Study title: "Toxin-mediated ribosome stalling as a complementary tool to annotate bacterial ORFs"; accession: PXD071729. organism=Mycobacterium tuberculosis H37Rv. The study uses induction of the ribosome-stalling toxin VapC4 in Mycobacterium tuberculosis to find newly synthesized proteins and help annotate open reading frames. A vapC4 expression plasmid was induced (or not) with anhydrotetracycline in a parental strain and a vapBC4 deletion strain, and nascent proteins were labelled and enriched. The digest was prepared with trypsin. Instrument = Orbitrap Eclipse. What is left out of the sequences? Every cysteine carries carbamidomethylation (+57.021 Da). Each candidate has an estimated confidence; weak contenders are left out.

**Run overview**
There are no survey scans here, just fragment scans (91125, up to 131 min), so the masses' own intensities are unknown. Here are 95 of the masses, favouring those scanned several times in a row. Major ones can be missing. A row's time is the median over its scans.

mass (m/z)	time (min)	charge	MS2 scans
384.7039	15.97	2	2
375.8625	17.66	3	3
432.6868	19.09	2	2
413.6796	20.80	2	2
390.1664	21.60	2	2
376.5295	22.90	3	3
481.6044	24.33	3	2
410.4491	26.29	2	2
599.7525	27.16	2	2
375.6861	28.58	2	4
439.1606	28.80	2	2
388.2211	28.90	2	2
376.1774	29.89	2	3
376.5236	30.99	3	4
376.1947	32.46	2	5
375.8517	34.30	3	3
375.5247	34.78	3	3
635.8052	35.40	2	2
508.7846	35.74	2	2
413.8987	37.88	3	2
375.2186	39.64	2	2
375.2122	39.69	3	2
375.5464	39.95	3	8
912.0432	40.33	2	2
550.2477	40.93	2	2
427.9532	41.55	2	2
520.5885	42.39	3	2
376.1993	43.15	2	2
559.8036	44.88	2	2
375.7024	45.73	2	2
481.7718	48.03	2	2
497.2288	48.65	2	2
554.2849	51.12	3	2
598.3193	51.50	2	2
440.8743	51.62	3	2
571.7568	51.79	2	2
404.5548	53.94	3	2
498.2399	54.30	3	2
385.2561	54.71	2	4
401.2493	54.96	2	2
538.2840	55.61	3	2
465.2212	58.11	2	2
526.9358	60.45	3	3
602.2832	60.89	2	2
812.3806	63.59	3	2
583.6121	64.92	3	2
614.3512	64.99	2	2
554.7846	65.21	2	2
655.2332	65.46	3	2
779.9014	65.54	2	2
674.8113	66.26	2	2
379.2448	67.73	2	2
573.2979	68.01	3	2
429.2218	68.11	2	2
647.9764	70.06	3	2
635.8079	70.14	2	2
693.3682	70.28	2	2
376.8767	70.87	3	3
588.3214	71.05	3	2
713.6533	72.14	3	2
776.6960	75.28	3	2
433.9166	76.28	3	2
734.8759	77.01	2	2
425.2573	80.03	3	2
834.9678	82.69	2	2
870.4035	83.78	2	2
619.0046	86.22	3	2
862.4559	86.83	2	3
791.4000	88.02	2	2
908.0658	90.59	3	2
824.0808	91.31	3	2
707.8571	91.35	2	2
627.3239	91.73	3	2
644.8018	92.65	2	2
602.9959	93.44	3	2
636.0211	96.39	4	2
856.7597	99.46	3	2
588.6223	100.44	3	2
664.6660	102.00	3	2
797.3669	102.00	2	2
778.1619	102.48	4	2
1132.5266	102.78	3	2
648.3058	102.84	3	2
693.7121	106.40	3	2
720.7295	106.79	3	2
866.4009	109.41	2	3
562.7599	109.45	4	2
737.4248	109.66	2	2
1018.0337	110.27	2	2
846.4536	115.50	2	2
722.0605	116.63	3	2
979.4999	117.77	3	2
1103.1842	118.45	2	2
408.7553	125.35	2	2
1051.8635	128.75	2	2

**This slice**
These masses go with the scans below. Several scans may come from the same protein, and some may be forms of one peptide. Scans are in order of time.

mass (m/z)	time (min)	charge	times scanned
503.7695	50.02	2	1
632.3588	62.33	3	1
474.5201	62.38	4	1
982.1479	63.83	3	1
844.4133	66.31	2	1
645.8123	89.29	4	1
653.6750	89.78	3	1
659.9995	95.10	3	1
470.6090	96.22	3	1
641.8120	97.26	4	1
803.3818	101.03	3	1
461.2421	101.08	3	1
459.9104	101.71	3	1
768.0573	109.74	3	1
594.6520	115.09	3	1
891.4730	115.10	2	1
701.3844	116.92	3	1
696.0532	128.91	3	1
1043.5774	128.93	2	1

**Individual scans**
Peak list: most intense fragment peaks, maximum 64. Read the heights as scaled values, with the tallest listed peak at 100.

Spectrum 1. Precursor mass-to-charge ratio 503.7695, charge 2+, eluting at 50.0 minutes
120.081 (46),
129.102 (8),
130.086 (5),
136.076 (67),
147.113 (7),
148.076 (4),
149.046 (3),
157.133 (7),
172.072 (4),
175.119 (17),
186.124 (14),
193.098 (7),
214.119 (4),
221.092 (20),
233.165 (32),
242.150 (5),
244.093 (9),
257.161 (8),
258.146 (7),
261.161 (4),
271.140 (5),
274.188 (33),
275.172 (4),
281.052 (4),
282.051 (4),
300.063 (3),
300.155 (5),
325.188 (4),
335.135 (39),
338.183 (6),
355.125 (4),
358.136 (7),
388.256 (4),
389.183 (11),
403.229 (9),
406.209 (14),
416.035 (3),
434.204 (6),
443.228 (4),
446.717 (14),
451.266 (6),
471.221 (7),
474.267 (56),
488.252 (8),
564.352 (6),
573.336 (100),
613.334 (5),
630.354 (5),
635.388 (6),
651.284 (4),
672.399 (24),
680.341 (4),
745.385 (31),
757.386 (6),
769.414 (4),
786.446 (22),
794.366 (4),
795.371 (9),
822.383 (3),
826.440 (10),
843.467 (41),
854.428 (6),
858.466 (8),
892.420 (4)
Peak annotations: 175.119: y1 +R, 274.188: y2 +V, 403.229: y3 +E, 474.267: y4 +A, 573.336: y5 +V, 672.399: y6 +V, 786.446: y7 +N, 843.467: y8 +G, 221.092: b2 +YG, 335.135: b3 +N, 434.204: b4 +V, 257.161: y2-NH3, 769.414: y7-NH3, 826.440: y8-NH3, 193.098: a2, 406.209: a4, 172.072: int GN, 186.124: int NV-CO, 214.119: int NV, 271.140: int GNV, 300.155: int VAE, 136.076: immonium Y
What it could be: {"YGNVVAEVR": "99%"}
From: Dihydropteroate synthase (folP1, P9WND1)

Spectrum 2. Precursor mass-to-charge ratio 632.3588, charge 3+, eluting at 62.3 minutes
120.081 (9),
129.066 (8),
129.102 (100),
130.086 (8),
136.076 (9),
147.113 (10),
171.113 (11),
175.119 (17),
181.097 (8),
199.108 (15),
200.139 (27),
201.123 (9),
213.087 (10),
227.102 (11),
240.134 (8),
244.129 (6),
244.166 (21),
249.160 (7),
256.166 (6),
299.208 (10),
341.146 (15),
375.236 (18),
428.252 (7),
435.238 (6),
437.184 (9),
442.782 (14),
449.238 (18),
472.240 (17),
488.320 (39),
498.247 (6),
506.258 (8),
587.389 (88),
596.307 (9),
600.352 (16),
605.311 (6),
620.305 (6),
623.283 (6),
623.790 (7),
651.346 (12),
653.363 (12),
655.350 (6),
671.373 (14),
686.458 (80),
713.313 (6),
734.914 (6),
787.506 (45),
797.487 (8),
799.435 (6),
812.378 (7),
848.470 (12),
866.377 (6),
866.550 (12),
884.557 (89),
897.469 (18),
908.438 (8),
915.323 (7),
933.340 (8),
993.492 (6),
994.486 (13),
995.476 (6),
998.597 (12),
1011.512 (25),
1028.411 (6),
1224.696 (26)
Peak annotations: 175.119: y1 +R, 375.236: y3 +TV, 488.320: y4 +L, 587.389: y5 +V, 686.458: y6 +V, 787.506: y7 +T, 884.557: y8 +P, 442.782: y8++, 998.597: y9 +N, 1224.696: y11 +PE, 848.470: y15++, 200.139: b2 +AK, 299.208: b3 +V, 428.252: b4 +E, 671.373: b6 +KD, 897.469: b8 +PE, 449.238: b8++, 1011.512: b9 +N, 506.258: b9++, 605.311: b11++ +PT, 866.550: y8-H2O, 653.363: b6-H2O, 994.486: b9-NH3, 596.307: b11-H2O++, 171.113: int PT-CO, 181.097: int PT-H2O, 199.108: int PT, 201.123: int TV, 213.087: int DP, 227.102: int PE, 244.129: int KD, 341.146: int PEN, 472.240: int VEKD
What it could be: {"AKVEKDPENPTVVLTVR": "99%"}
From: DNA-binding response regulator MtrA (mtrA, P9WGM7)

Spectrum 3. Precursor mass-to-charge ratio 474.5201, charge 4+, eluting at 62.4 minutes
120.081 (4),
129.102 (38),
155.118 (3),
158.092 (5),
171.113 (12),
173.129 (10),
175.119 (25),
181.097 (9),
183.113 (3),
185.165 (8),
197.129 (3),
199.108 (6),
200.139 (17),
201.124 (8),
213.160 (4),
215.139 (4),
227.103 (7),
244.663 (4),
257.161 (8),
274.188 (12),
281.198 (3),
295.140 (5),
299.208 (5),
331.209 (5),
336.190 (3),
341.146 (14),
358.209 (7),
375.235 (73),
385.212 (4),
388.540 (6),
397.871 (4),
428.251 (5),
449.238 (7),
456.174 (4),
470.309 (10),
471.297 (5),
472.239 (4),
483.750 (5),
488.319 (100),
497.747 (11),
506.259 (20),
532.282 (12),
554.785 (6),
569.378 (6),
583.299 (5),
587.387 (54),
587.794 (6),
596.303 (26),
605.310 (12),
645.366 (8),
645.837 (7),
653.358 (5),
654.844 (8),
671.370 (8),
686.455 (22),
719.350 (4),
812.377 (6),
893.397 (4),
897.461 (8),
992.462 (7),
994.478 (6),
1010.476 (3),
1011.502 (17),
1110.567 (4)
The same neutral mass as scan 2, at another charge and at about the same time. Shared peaks include that scan's b9, b9++, b11++, y1, y3, y4, y5 and y6.
Peak annotations: 175.119: y1 +R, 274.188: y2 +V, 375.235: y3 +T, 488.319: y4 +L, 244.663: y4++, 587.387: y5 +V, 686.455: y6 +V, 200.139: b2 +AK, 299.208: b3 +V, 428.251: b4 +E, 671.370: b6 +KD, 336.190: b6++, 897.461: b8 +PE, 449.238: b8++, 1011.502: b9 +N, 506.259: b9++, 554.785: b10++ +P, 605.310: b11++ +T, 654.844: b12++ +V, 158.092: y1-NH3, 257.161: y2-NH3, 358.209: y3-NH3, 470.309: y4-H2O, 471.297: y4-NH3, 569.378: y5-H2O, 183.113: b2-NH3, 281.198: b3-H2O, 653.358: b6-H2O, 994.478: b9-NH3, 497.747: b9-NH3++, 596.303: b11-H2O++, 645.837: b12-H2O++, 171.113: int PT-CO, 173.129: int TV-CO, 181.097: int PT-H2O, 185.165: int VL-CO, 197.129: int LT-H2O, 199.108: int PT, 201.124: int TV, 213.160: int VL, 215.139: int LT, 227.103: int PE, 341.146: int PEN, 456.174: int DPEN, 472.239: int VEKD
What it could be: {"AKVEKDPENPTVVLTVR": "98%"}
From: DNA-binding response regulator MtrA (mtrA, P9WGM7)

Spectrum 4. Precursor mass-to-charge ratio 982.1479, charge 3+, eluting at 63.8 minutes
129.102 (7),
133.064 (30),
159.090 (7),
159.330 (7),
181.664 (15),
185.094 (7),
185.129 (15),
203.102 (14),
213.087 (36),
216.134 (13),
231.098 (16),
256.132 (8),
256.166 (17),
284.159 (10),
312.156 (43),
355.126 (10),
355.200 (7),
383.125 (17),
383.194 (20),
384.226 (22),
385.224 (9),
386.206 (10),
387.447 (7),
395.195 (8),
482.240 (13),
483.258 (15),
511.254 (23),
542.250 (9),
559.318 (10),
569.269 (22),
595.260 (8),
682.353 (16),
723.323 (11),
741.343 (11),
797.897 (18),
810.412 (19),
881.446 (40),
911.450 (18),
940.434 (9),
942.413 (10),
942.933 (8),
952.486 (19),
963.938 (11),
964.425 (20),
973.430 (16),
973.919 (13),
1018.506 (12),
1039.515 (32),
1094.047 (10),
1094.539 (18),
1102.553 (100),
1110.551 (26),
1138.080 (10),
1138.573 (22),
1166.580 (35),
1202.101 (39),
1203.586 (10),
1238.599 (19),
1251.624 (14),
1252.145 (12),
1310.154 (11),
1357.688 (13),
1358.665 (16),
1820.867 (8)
Peak annotations: 482.240: y4, 569.269: y5 +S, 682.353: y6 +L, 810.412: y7 +Q, 881.446: y8 +A, 952.486: y9 +A, 1039.515: y10 +S, 1110.551: y11 +A, 797.897: y17++, 1820.867: y19 +PE, 1018.506: y21++ +SK, 1102.553: y23++ +PA, 1138.080: y24++ +A, 1166.580: y25++ +G, 1202.101: y26++ +A, 1251.624: y27++ +V, 1357.688: y29++ +PD, 231.098: b2 +TE, 542.250: b5 +PDV, 741.343: b8 +AGA, 511.254: y10-H2O++, 1094.047: y23-NH3++, 213.087: b2-H2O, 203.102: a2, 216.134: int SK, 256.132: int PAS, 312.156: int PDV, 355.200: int KPE, 383.194: int PDVA, 384.226: int PASK, 386.206: int QLSG, 395.195: int PEPA, 1094.539: y23-NH3++ isotope, 1138.573: y24++ isotope
What it could be: {"TEPDVAGAPASKPEPASTGAASAAQLSGYSR": "99%"}
From: Uridylate kinase (pyrH, P9WHK5)

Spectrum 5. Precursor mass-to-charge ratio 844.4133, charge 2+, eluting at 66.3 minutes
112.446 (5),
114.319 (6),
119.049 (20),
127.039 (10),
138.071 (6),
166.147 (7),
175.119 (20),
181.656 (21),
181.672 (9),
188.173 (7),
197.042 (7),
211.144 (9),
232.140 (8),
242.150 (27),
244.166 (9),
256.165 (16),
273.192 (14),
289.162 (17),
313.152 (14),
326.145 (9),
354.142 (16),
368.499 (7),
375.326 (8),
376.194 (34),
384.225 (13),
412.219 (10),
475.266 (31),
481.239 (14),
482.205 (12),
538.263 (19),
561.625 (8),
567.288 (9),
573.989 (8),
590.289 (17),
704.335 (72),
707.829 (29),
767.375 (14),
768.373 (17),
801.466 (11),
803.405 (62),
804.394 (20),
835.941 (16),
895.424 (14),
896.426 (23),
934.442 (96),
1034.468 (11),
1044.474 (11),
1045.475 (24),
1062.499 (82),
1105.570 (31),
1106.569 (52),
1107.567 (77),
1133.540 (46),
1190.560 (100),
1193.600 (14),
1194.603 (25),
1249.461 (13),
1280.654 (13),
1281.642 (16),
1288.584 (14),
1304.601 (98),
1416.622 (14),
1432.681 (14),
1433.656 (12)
Peak annotations: 175.119: y1 +R, 232.140: y2 +G, 289.162: y3 +G, 376.194: y4 +S, 475.266: y5 +V, 590.289: y6 +D, 704.335: y7 +N, 803.405: y8 +V, 934.442: y9 +M, 1062.499: y10 +Q, 1133.540: y11 +A, 1190.560: y12 +G, 1304.601: y13 +N, 256.165: b3 +AAL, 384.225: b4 +Q, 1045.475: y10-NH3, 707.829: y14-H2O++, 481.239: b5-NH3, 538.263: b6-NH3, 242.150: int LQ
What it could be: {"AALQNGAQMVNDVSGGR": "99%"}
From: Dihydropteroate synthase (folP1, P9WND1)

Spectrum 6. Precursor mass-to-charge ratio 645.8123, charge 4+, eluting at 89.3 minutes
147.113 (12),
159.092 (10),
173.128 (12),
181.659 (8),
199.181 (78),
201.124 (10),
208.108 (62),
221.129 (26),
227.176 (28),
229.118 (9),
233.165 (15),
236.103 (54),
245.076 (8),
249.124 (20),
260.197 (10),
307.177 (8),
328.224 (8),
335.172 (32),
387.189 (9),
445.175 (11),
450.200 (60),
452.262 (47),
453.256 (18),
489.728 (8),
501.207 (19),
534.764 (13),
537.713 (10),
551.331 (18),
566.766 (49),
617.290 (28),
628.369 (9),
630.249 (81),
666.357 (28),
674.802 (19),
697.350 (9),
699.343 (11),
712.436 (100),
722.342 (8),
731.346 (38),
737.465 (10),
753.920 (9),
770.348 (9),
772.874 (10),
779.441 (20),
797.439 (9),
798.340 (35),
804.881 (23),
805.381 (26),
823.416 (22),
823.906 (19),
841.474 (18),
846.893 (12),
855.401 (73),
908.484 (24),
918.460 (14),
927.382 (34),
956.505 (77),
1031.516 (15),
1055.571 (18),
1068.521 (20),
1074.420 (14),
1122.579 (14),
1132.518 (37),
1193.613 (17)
Peak annotations: 147.113: y1 +K, 452.262: y4 +PAH, 551.331: y5 +V, 666.357: y6 +D, 779.441: y7 +I, 908.484: y8 +E, 1122.579: y10 +DV, 1193.613: y11 +A, 753.920: y14++ +LSI, 501.207: b4, 630.249: b5 +E, 798.340: b7 +PA, 927.382: b8 +E, 1074.420: b9 +M[Oxidation], 537.713: b9++, 918.460: y17-H2O++, 1031.516: y19-H2O++, 770.348: a7, 387.189: int SIAD, 445.175: int PAEM[Oxidation]
What it could be: {"RNDDEPAEM[Oxidation]LSIADVEIDVPAHK": "99%"}
From: DNA-binding response regulator MtrA (mtrA, P9WGM7)

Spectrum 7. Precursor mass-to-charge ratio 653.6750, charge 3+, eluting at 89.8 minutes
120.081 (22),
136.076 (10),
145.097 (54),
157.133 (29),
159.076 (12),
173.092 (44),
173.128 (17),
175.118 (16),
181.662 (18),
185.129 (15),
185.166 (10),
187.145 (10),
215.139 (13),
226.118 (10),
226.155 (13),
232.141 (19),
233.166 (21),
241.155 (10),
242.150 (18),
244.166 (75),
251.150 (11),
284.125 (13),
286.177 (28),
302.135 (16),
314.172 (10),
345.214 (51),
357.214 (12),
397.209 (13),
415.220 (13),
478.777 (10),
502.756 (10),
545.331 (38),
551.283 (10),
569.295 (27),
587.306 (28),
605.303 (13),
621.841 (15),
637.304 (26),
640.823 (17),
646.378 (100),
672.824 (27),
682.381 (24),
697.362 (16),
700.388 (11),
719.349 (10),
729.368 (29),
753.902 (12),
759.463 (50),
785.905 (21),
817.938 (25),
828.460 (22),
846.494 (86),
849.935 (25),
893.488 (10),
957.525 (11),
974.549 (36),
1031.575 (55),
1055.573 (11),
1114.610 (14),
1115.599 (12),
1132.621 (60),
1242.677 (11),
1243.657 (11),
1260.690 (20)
Peak annotations: 175.118: y1 +R, 232.141: y2 +G, 502.756: y9++, 637.304: y12++ +GPD, 672.824: y13++ +A, 729.368: y14++ +L, 785.905: y15++ +L, 849.935: y17++ +GA, 605.303: y12-CH4SO++, 640.823: y13-CH4SO++, 697.362: y14-CH4SO++, 753.902: y15-CH4SO++, 817.938: y17-CH4SO++, 233.166: a2, 120.081: immonium F
What it could be: {"FLGALLAGPDGVM[Oxidation]RPTDGR": "90%"}
From: Dihydropteroate synthase (folP1, P9WND1)
Looks chimeric with: TAIAETLQTGQSLTSITPK, charge 3, m/z 654.03; its peaks: 173.092: b2, 244.166: y2, 286.177: b3, 345.214: y3, 357.214: b4, 545.331: y5, 587.306: b6, 646.378: y6, 700.388: b7, 759.463: y7, 846.494: y8, 974.549: y9, 1031.575: y10, 1132.621: y11, 1260.690: y12

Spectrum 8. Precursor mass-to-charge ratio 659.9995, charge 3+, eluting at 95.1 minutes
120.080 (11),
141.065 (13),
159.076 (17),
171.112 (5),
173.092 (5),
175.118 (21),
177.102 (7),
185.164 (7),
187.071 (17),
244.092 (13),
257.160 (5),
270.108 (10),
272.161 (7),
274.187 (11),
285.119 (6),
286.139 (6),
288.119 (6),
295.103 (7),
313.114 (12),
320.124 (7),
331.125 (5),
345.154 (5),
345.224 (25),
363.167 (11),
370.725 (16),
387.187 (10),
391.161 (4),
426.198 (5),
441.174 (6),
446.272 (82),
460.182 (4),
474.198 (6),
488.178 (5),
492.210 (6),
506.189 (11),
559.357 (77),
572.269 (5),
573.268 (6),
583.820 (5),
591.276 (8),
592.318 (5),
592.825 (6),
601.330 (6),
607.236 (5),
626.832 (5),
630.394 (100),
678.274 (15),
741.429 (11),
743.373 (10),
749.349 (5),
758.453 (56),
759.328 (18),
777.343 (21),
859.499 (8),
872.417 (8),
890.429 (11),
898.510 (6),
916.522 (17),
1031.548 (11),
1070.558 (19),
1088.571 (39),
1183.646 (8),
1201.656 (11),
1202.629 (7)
Peak annotations: 175.118: y1 +R, 274.187: y2 +V, 345.224: y3 +A, 446.272: y4 +T, 559.357: y5 +L, 630.394: y6 +A, 758.453: y7 +Q, 859.499: y8 +T, 916.522: y9 +G, 1031.548: y10 +D, 1088.571: y11 +G, 1201.656: y12 +I, 601.330: y12++, 187.071: b2 +GE, 244.092: b3 +G, 391.161: b4 +F, 506.189: b5 +D, 607.236: b6 +T, 678.274: b7 +A, 777.343: b8 +V, 890.429: b9 +I, 257.160: y2-NH3, 741.429: y7-NH3, 370.725: y7-H2O++, 898.510: y9-H2O, 1070.558: y11-H2O, 1183.646: y12-H2O, 488.178: b5-H2O, 759.328: b8-H2O, 872.417: b9-H2O, 159.076: a2, 363.167: a4, 749.349: a8, 171.112: int AV, 173.092: int TA, 270.108: int DTA-H2O, 272.161: int TAV, 286.139: int IGD, 288.119: int DTA, 320.124: int GFD, 331.125: int GDGT, 387.187: int DTAV, 120.080: immonium F
What it could be: {"GEGFDTAVIGDGTQALTAVR": "99%"}
From: DNA-binding response regulator MtrA (mtrA, P9WGM7)

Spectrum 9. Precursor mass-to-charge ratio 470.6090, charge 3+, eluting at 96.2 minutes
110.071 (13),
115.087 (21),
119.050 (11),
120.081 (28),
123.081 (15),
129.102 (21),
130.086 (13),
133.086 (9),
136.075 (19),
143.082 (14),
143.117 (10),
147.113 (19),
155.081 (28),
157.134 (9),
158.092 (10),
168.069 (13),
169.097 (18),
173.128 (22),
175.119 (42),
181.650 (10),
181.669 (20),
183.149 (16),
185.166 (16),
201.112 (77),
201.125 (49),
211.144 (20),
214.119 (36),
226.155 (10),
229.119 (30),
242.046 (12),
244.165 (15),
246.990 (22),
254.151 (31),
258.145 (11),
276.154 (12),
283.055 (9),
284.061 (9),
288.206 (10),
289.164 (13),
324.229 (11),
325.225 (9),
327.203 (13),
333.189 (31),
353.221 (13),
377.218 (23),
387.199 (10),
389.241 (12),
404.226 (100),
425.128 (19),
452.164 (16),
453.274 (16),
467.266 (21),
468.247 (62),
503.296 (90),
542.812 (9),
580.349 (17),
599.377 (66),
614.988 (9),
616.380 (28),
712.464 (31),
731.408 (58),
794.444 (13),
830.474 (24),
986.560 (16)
Peak annotations: 175.119: y1 +R, 333.189: y3 +AS, 404.226: y4 +A, 503.296: y5 +V, 616.380: y6 +I, 731.408: y7 +D, 830.474: y8 +V, 986.560: y10 +GV, 143.082: b2 +AA, 214.119: b3 +A, 327.203: b4 +L, 580.349: b7 +PGV, 794.444: b9 +VD, 158.092: y1-NH3, 387.199: y4-NH3, 115.087: a2, 254.151: int PGV, 353.221: int AALP, 468.247: int PGVVD
What it could be: {"AAALPGVVDIVAASR": "99%"}
From: Carboxyltransferase domain-containing protein (Rv0264c, P95221)

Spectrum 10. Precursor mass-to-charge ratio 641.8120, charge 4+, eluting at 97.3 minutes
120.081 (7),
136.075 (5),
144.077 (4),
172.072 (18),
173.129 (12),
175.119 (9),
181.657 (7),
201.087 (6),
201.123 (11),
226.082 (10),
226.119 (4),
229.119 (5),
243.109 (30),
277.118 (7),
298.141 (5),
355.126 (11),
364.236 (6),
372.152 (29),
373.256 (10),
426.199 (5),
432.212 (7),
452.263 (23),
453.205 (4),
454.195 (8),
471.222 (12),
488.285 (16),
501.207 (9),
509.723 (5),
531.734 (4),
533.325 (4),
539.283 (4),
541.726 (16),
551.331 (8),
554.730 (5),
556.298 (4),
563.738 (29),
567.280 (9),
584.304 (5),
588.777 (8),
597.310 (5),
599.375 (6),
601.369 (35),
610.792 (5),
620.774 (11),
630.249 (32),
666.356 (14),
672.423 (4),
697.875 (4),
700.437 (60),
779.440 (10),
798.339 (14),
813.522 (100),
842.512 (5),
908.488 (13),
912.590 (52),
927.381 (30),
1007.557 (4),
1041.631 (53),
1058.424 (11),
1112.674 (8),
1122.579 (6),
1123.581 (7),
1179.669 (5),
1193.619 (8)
Against scan 6, this peptide measures about 16.00 Da lighter. The peaks in common include scan 6's b8, y4, y5, y6, y7, y8, y10 and y11. Shifted by that mass: scan 6's b9 to 1058.424.
Peak annotations: 452.263: y4, 551.331: y5 +V, 666.356: y6 +D, 779.440: y7 +I, 908.488: y8 +E, 1007.557: y9 +V, 1122.579: y10 +D, 1193.619: y11 +A, 597.310: y11++, 501.207: b4, 630.249: b5 +E, 798.339: b7 +PA, 927.381: b8 +E, 1058.424: b9 +M, 620.774: b11-H2O++, 298.141: int EPA, 1123.581: y10 isotope
What it could be: {"RNDDEPAEMLSIADVEIDVPAHK": "99%"}
From: DNA-binding response regulator MtrA (mtrA, P9WGM7)
Looks chimeric with: NGAEVLVLDVVR, charge 2, m/z 642.37; its peaks: 172.072: b2, 175.119: y1, 243.109: b3, 372.152: b4, 373.256: y3, 471.222: b5, 488.285: y4, 584.304: b6, 601.369: y5, 700.437: y6, 813.522: y7, 912.590: y8, 1041.631: y9, 1112.674: y10

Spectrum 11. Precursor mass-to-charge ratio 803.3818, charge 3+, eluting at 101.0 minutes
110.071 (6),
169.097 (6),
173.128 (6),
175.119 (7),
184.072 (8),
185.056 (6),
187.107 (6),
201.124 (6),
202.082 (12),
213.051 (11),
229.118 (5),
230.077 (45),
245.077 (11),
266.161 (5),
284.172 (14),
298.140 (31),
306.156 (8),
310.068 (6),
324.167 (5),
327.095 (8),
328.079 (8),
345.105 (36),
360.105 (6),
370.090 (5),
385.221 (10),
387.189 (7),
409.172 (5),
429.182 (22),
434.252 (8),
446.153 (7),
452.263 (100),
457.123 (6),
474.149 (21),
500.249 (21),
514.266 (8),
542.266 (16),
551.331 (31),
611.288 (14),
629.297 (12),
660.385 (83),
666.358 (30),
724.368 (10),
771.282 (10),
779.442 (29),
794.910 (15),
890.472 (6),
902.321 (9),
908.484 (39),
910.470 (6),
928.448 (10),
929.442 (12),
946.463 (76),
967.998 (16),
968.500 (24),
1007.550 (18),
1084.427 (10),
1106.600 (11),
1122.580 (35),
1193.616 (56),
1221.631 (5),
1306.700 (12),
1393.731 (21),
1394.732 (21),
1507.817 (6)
Compared with scan 10, the neutral mass is about 156.10 Da lighter. Recurring here: that scan's y4, y5, y6, y7, y8, y9, y10 and y11. Moved by the same mass: that scan's b4 to 345.105 (b3 here), b5 to 474.149 (b4 here), b8 to 771.282 (b7 here), b9 to 902.321 (b8 here).
Peak annotations: 284.172: y2 +HK, 452.263: y4 +PA, 551.331: y5 +V, 666.358: y6 +D, 779.442: y7 +I, 908.484: y8 +E, 1007.550: y9 +V, 1122.580: y10 +D, 1193.616: y11 +A, 1306.700: y12 +I, 1393.731: y13 +S, 967.998: y18++, 230.077: b2 +ND, 345.105: b3 +D, 474.149: b4 +E, 771.282: b7 +PAE, 902.321: b8 +M, 266.161: y2-H2O, 434.252: y4-H2O, 890.472: y8-H2O, 910.470: y17-H2O++, 213.051: b2-NH3, 327.095: b3-H2O, 328.079: b3-NH3, 457.123: b4-NH3, 1084.427: b10-H2O, 202.082: a2, 446.153: a4, 169.097: int PA, 173.128: int LS-CO, 201.124: int LS, 229.118: int VE, 245.077: int DE, 298.140: int EPA, 306.156: int PAH, 360.105: int DDE, 387.189: int SIAD, 429.182: int PAEM, 542.266: int PAEML, 629.297: int PAEMLS, 110.071: immonium H, 968.500: y18++ isotope, 1394.732: y13 isotope
What it could be: {"NDDEPAEMLSIADVEIDVPAHK": "99%"}
From: DNA-binding response regulator MtrA (mtrA, P9WGM7)

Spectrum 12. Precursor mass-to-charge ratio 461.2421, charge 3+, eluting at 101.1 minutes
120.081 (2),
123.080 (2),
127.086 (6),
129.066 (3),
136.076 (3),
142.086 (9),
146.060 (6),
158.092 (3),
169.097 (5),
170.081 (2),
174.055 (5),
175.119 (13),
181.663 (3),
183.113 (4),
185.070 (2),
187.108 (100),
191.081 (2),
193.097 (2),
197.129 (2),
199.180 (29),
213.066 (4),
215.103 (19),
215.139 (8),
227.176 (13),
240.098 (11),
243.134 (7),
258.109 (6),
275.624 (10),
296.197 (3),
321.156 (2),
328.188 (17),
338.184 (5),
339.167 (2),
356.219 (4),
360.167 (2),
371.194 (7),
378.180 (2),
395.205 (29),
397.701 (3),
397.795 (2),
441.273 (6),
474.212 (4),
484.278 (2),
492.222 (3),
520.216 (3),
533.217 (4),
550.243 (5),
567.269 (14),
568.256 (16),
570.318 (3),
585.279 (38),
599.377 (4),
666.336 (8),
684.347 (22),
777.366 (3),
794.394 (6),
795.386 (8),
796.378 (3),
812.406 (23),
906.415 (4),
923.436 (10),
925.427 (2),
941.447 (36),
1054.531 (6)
Peak annotations: 175.119: y1 +R, 338.184: y2 +Y, 395.205: y3 +G, 585.279: y4 +W[Trp->Kynurenin], 684.347: y5 +V, 812.406: y6 +Q, 941.447: y7 +E, 1054.531: y8 +L, 215.103: b2 +DV, 328.188: b3 +L, 441.273: b4 +L, 570.318: b5 +E, 158.092: y1-NH3, 321.156: y2-NH3, 378.180: y3-NH3, 567.269: y4-H2O, 568.256: y4-NH3, 795.386: y6-NH3, 923.436: y7-H2O, 187.108: a2, 199.180: int LL-CO, 215.139: int LE-CO, 227.176: int LL, 240.098: int EQ-H2O, 243.134: int LE, 258.109: int EQ, 356.219: int LLE, 371.194: int LEQ, 484.278: int LLEQ, 136.076: immonium Y
What it could be: {"DVLLEQVW[Trp->Kynurenin]GYR": "90%"}
From: DNA-binding response regulator MtrA (mtrA, P9WGM7)

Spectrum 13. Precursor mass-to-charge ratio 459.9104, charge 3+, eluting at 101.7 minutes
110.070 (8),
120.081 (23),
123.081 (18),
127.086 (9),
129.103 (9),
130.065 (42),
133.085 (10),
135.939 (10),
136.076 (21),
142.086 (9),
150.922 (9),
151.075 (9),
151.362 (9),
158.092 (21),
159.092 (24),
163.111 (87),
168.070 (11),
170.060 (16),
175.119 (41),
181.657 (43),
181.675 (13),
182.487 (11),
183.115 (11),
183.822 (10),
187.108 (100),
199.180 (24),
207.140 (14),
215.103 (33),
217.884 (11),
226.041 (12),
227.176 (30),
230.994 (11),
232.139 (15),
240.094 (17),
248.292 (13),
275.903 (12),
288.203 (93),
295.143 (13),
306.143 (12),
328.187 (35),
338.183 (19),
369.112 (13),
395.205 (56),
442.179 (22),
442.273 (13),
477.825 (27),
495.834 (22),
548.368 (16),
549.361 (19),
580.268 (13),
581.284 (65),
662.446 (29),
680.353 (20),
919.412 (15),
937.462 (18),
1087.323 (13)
Compared with scan 12, this peptide measures about 4.00 Da lighter. Shared peaks include scan 12's b2, b3, y1, y2 and y3. Shifted by that mass: that scan's y4 to 581.284, y5 to 680.353, y7 to 937.462.
Peak annotations: 175.119: y1 +R, 338.183: y2 +Y, 395.205: y3 +G, 581.284: y4 +W, 680.353: y5 +V, 937.462: y7 +EQ, 215.103: b2 +DV, 328.187: b3 +L, 158.092: y1-NH3, 187.108: a2, 136.076: immonium Y, 159.092: immonium W
What it could be: {"DVLLEQVWGYR": "99%"}
From: DNA-binding response regulator MtrA (mtrA, P9WGM7)

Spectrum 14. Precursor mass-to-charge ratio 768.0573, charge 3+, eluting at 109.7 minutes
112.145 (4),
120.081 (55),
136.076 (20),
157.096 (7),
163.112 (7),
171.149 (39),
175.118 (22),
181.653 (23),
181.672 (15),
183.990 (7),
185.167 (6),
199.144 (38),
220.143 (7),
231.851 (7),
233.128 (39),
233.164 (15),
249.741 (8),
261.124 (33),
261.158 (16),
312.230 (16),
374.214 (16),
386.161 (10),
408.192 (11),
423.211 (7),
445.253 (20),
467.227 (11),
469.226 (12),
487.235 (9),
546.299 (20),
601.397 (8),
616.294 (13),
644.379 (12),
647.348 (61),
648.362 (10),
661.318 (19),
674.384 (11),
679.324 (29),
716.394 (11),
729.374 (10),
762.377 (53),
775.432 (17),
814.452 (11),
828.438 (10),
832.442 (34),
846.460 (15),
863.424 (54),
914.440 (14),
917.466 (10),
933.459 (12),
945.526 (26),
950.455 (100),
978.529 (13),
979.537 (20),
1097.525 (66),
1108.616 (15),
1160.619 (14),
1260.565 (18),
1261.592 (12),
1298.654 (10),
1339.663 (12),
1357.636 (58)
Peak annotations: 175.118: y1 +R, 374.214: y3 +AQ, 445.253: y4 +A, 546.299: y5 +T, 647.348: y6 +T, 762.377: y7 +D, 863.424: y8 +T, 950.455: y9 +S, 1097.525: y10 +F, 1357.636: y12 +PY, 679.324: y12++, 199.144: b2 +VV, 312.230: b3 +I, 644.379: b7, 832.442: b9 +MG, 945.526: b10 +L, 423.211: y8-H2O++, 171.149: a2, 233.128: int PY-CO, 261.124: int PY, 408.192: int PYF, 120.081: immonium F, 136.076: immonium Y
What it could be: {"VVIFGAGMGLPYFSTDTTAAQR": "99%"}
From: Uridylate kinase (pyrH, P9WHK5)

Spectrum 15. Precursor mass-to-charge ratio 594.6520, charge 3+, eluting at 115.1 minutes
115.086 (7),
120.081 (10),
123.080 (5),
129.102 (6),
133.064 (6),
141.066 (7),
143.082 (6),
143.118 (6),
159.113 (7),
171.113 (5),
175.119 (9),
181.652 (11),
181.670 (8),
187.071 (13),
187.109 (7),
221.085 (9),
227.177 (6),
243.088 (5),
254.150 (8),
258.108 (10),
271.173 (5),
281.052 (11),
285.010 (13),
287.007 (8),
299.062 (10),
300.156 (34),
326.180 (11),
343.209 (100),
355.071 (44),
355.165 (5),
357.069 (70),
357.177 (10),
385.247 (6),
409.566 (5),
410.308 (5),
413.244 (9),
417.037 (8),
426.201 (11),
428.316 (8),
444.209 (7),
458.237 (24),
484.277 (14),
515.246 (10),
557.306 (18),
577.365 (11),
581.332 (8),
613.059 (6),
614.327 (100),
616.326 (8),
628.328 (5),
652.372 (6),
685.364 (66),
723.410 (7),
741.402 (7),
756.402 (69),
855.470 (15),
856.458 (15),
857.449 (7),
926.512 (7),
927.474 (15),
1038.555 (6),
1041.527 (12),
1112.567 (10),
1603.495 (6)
Peak annotations: 175.119: y1 +R, 343.209: y3 +PA, 458.237: y4 +D, 557.306: y5 +V, 614.327: y6 +G, 685.364: y7 +A, 756.402: y8 +A, 855.470: y9 +V, 926.512: y10 +A, 1041.527: y11 +D, 1112.567: y12 +A, 187.071: b2 +AD, 300.156: b3 +L, 413.244: b4 +L, 484.277: b5 +A, 927.474: b10, 326.180: y3-NH3, 652.372: b7-H2O, 723.410: b8-H2O, 385.247: a4, 115.086: int AA-CO, 143.082: int AA, 143.118: int VA-CO, 159.113: int SV-CO, 171.113: int VA, 187.109: int SV, 227.177: int LL, 258.108: int ADA, 357.177: int VADA
What it could be: {"ADLLASVADAVAAGVDPAR": "99%"}
From: Dihydropteroate synthase (folP1, P9WND1)

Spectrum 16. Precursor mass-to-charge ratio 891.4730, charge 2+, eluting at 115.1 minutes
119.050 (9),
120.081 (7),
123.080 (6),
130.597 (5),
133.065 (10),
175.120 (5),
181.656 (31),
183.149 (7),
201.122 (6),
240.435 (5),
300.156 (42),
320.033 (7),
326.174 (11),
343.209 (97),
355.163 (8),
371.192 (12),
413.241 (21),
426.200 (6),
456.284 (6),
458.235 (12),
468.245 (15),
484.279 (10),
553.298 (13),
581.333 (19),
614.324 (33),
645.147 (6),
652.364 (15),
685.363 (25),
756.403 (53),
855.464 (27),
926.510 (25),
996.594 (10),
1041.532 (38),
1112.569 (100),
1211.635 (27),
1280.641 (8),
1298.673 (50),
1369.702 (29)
The same neutral mass as scan 15, at another charge and at about the same time. Recurring here: that scan's y4, y6, y7, y8, y9, y10, y11 and y12.
Peak annotations: 175.120: y1 +R, 343.209: y3 +PA, 458.235: y4 +D, 614.324: y6 +GV, 685.363: y7 +A, 756.403: y8 +A, 855.464: y9 +V, 926.510: y10 +A, 1041.532: y11 +D, 1112.569: y12 +A, 1211.635: y13 +V, 1298.673: y14 +S, 1369.702: y15 +A, 300.156: b3 +ADL, 413.241: b4 +L, 484.279: b5 +A, 1280.641: y14-H2O, 553.298: b6-H2O, 652.364: b7-H2O, 456.284: a5
What it could be: {"ADLLASVADAVAAGVDPAR": "99%"}
From: Dihydropteroate synthase (folP1, P9WND1)

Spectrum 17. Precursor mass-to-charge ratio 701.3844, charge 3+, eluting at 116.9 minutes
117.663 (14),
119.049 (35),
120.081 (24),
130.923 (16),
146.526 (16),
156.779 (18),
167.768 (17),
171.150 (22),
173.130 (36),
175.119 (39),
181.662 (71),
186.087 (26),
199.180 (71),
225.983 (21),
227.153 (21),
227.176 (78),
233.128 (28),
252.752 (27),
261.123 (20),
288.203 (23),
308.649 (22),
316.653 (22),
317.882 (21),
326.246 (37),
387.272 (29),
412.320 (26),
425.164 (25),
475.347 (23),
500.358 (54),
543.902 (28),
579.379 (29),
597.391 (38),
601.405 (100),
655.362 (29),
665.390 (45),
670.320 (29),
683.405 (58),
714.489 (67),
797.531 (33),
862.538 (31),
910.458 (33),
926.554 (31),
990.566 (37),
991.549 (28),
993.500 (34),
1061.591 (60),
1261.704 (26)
Peak annotations: 175.119: y1 +R, 288.203: y2 +L, 387.272: y3 +V, 500.358: y4 +I, 601.405: y5 +T, 714.489: y6 +L, 990.566: y8 +EM[Oxidation], 1061.591: y9 +A, 1261.704: y11 +SL, 227.176: b2 +IL, 326.246: b3 +V, 655.362: b6 +VDD, 797.531: y7-CH4SO, 910.458: b9-H2O, 199.180: a2
What it could be: {"ILVVDDDASLAEM[Oxidation]LTIVLR": "99%"}
From: DNA-binding response regulator MtrA (mtrA, P9WGM7)

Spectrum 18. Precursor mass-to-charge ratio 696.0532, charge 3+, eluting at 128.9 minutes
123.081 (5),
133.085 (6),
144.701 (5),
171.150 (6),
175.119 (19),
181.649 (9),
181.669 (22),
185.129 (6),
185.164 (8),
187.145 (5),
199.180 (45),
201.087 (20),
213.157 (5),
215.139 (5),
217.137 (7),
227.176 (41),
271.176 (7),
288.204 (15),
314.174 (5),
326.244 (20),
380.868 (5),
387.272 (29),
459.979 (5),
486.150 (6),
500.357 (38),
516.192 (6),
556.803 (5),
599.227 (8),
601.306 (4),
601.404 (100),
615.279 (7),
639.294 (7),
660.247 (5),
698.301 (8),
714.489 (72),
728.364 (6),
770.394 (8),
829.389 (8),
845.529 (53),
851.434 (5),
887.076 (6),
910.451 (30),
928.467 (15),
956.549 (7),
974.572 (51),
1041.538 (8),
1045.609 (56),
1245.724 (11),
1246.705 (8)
Against scan 17, this peptide measures about 15.99 Da lighter. The peaks in common include scan 17's b2, b3, y1, y2, y3, y4, y5 and y6. Moved by the same mass: scan 17's y8 to 974.572, y9 to 1045.609, y11 to 1245.724.
Peak annotations: 175.119: y1 +R, 288.204: y2 +L, 387.272: y3 +V, 500.357: y4 +I, 601.404: y5 +T, 714.489: y6 +L, 845.529: y7 +M, 974.572: y8 +E, 1045.609: y9 +A, 1245.724: y11 +SL, 227.176: b2 +IL, 326.244: b3 +V, 770.394: b7, 928.467: b9 +AS, 1041.538: b10 +L, 271.176: y2-NH3, 910.451: b9-H2O, 199.180: a2, 185.129: int LA, 187.145: int LT-CO, 201.087: int AE, 215.139: int LT, 314.174: int VVD
What it could be: {"ILVVDDDASLAEMLTIVLR": "99%"}
From: DNA-binding response regulator MtrA (mtrA, P9WGM7)

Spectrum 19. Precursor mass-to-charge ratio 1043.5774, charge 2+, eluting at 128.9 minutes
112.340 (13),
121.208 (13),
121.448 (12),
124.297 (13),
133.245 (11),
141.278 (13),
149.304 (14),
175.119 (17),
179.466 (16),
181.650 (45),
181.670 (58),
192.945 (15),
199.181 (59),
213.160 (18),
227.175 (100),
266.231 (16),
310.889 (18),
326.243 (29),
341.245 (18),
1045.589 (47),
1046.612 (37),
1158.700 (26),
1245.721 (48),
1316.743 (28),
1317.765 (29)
Same neutral mass as scan 18, in a different charge state and at about the same time. Recurring here: that scan's b2, b3, y1, y9 and y11.
Peak annotations: 175.119: y1 +R, 1045.589: y9, 1158.700: y10 +L, 1245.721: y11 +S, 1316.743: y12 +A, 227.175: b2 +IL, 326.243: b3 +V, 199.181: a2, 213.160: int LV
What it could be: {"ILVVDDDASLAEMLTIVLR": "90%"}
From: DNA-binding response regulator MtrA (mtrA, P9WGM7)

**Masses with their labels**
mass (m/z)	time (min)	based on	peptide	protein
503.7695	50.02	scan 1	YGNVVAEVR	folP1
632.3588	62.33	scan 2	AKVEKDPENPTVVLTVR	mtrA
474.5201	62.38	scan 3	AKVEKDPENPTVVLTVR	mtrA
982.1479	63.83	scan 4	TEPDVAGAPASKPEPASTGAASAAQLSGYSR	pyrH
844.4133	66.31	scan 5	AALQNGAQMVNDVSGGR	folP1
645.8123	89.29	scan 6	RNDDEPAEM[Oxidation]LSIADVEIDVPAHK	mtrA
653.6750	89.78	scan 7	FLGALLAGPDGVM[Oxidation]RPTDGR	folP1
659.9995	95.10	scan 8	GEGFDTAVIGDGTQALTAVR	mtrA
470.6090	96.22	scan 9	AAALPGVVDIVAASR	Carboxyltransferase domain-containing protein (P95221)
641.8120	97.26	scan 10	RNDDEPAEMLSIADVEIDVPAHK	mtrA
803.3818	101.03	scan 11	NDDEPAEMLSIADVEIDVPAHK	mtrA
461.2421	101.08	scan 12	DVLLEQVW[Trp->Kynurenin]GYR	mtrA
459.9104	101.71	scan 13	DVLLEQVWGYR	mtrA
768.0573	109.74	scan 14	VVIFGAGMGLPYFSTDTTAAQR	pyrH
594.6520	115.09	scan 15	ADLLASVADAVAAGVDPAR	folP1
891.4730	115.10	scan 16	ADLLASVADAVAAGVDPAR	folP1
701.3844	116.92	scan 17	ILVVDDDASLAEM[Oxidation]LTIVLR	mtrA
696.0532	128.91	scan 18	ILVVDDDASLAEMLTIVLR	mtrA
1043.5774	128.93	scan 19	ILVVDDDASLAEMLTIVLR	mtrA

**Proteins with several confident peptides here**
- Scans 1, 5, 7, 15 and 16: 4 peptides of Dihydropteroate synthase (folP1, P9WND1). These scans cover residues 95-111, 146-173 and 215-233 of its 280 residues.
- Scans 2, 3, 6, 8, 10, 11, 12, 13, 17, 18 and 19: 6 peptides of DNA-binding response regulator MtrA (mtrA, P9WGM7). These scans cover residues 8-46, 122-144, 176-186 and 203-219 of its 228 residues.
- Scans 4 and 14: 2 peptides of Uridylate kinase (pyrH, P9WHK5). These scans cover residues 2-32 and 151-172 of its 261 residues.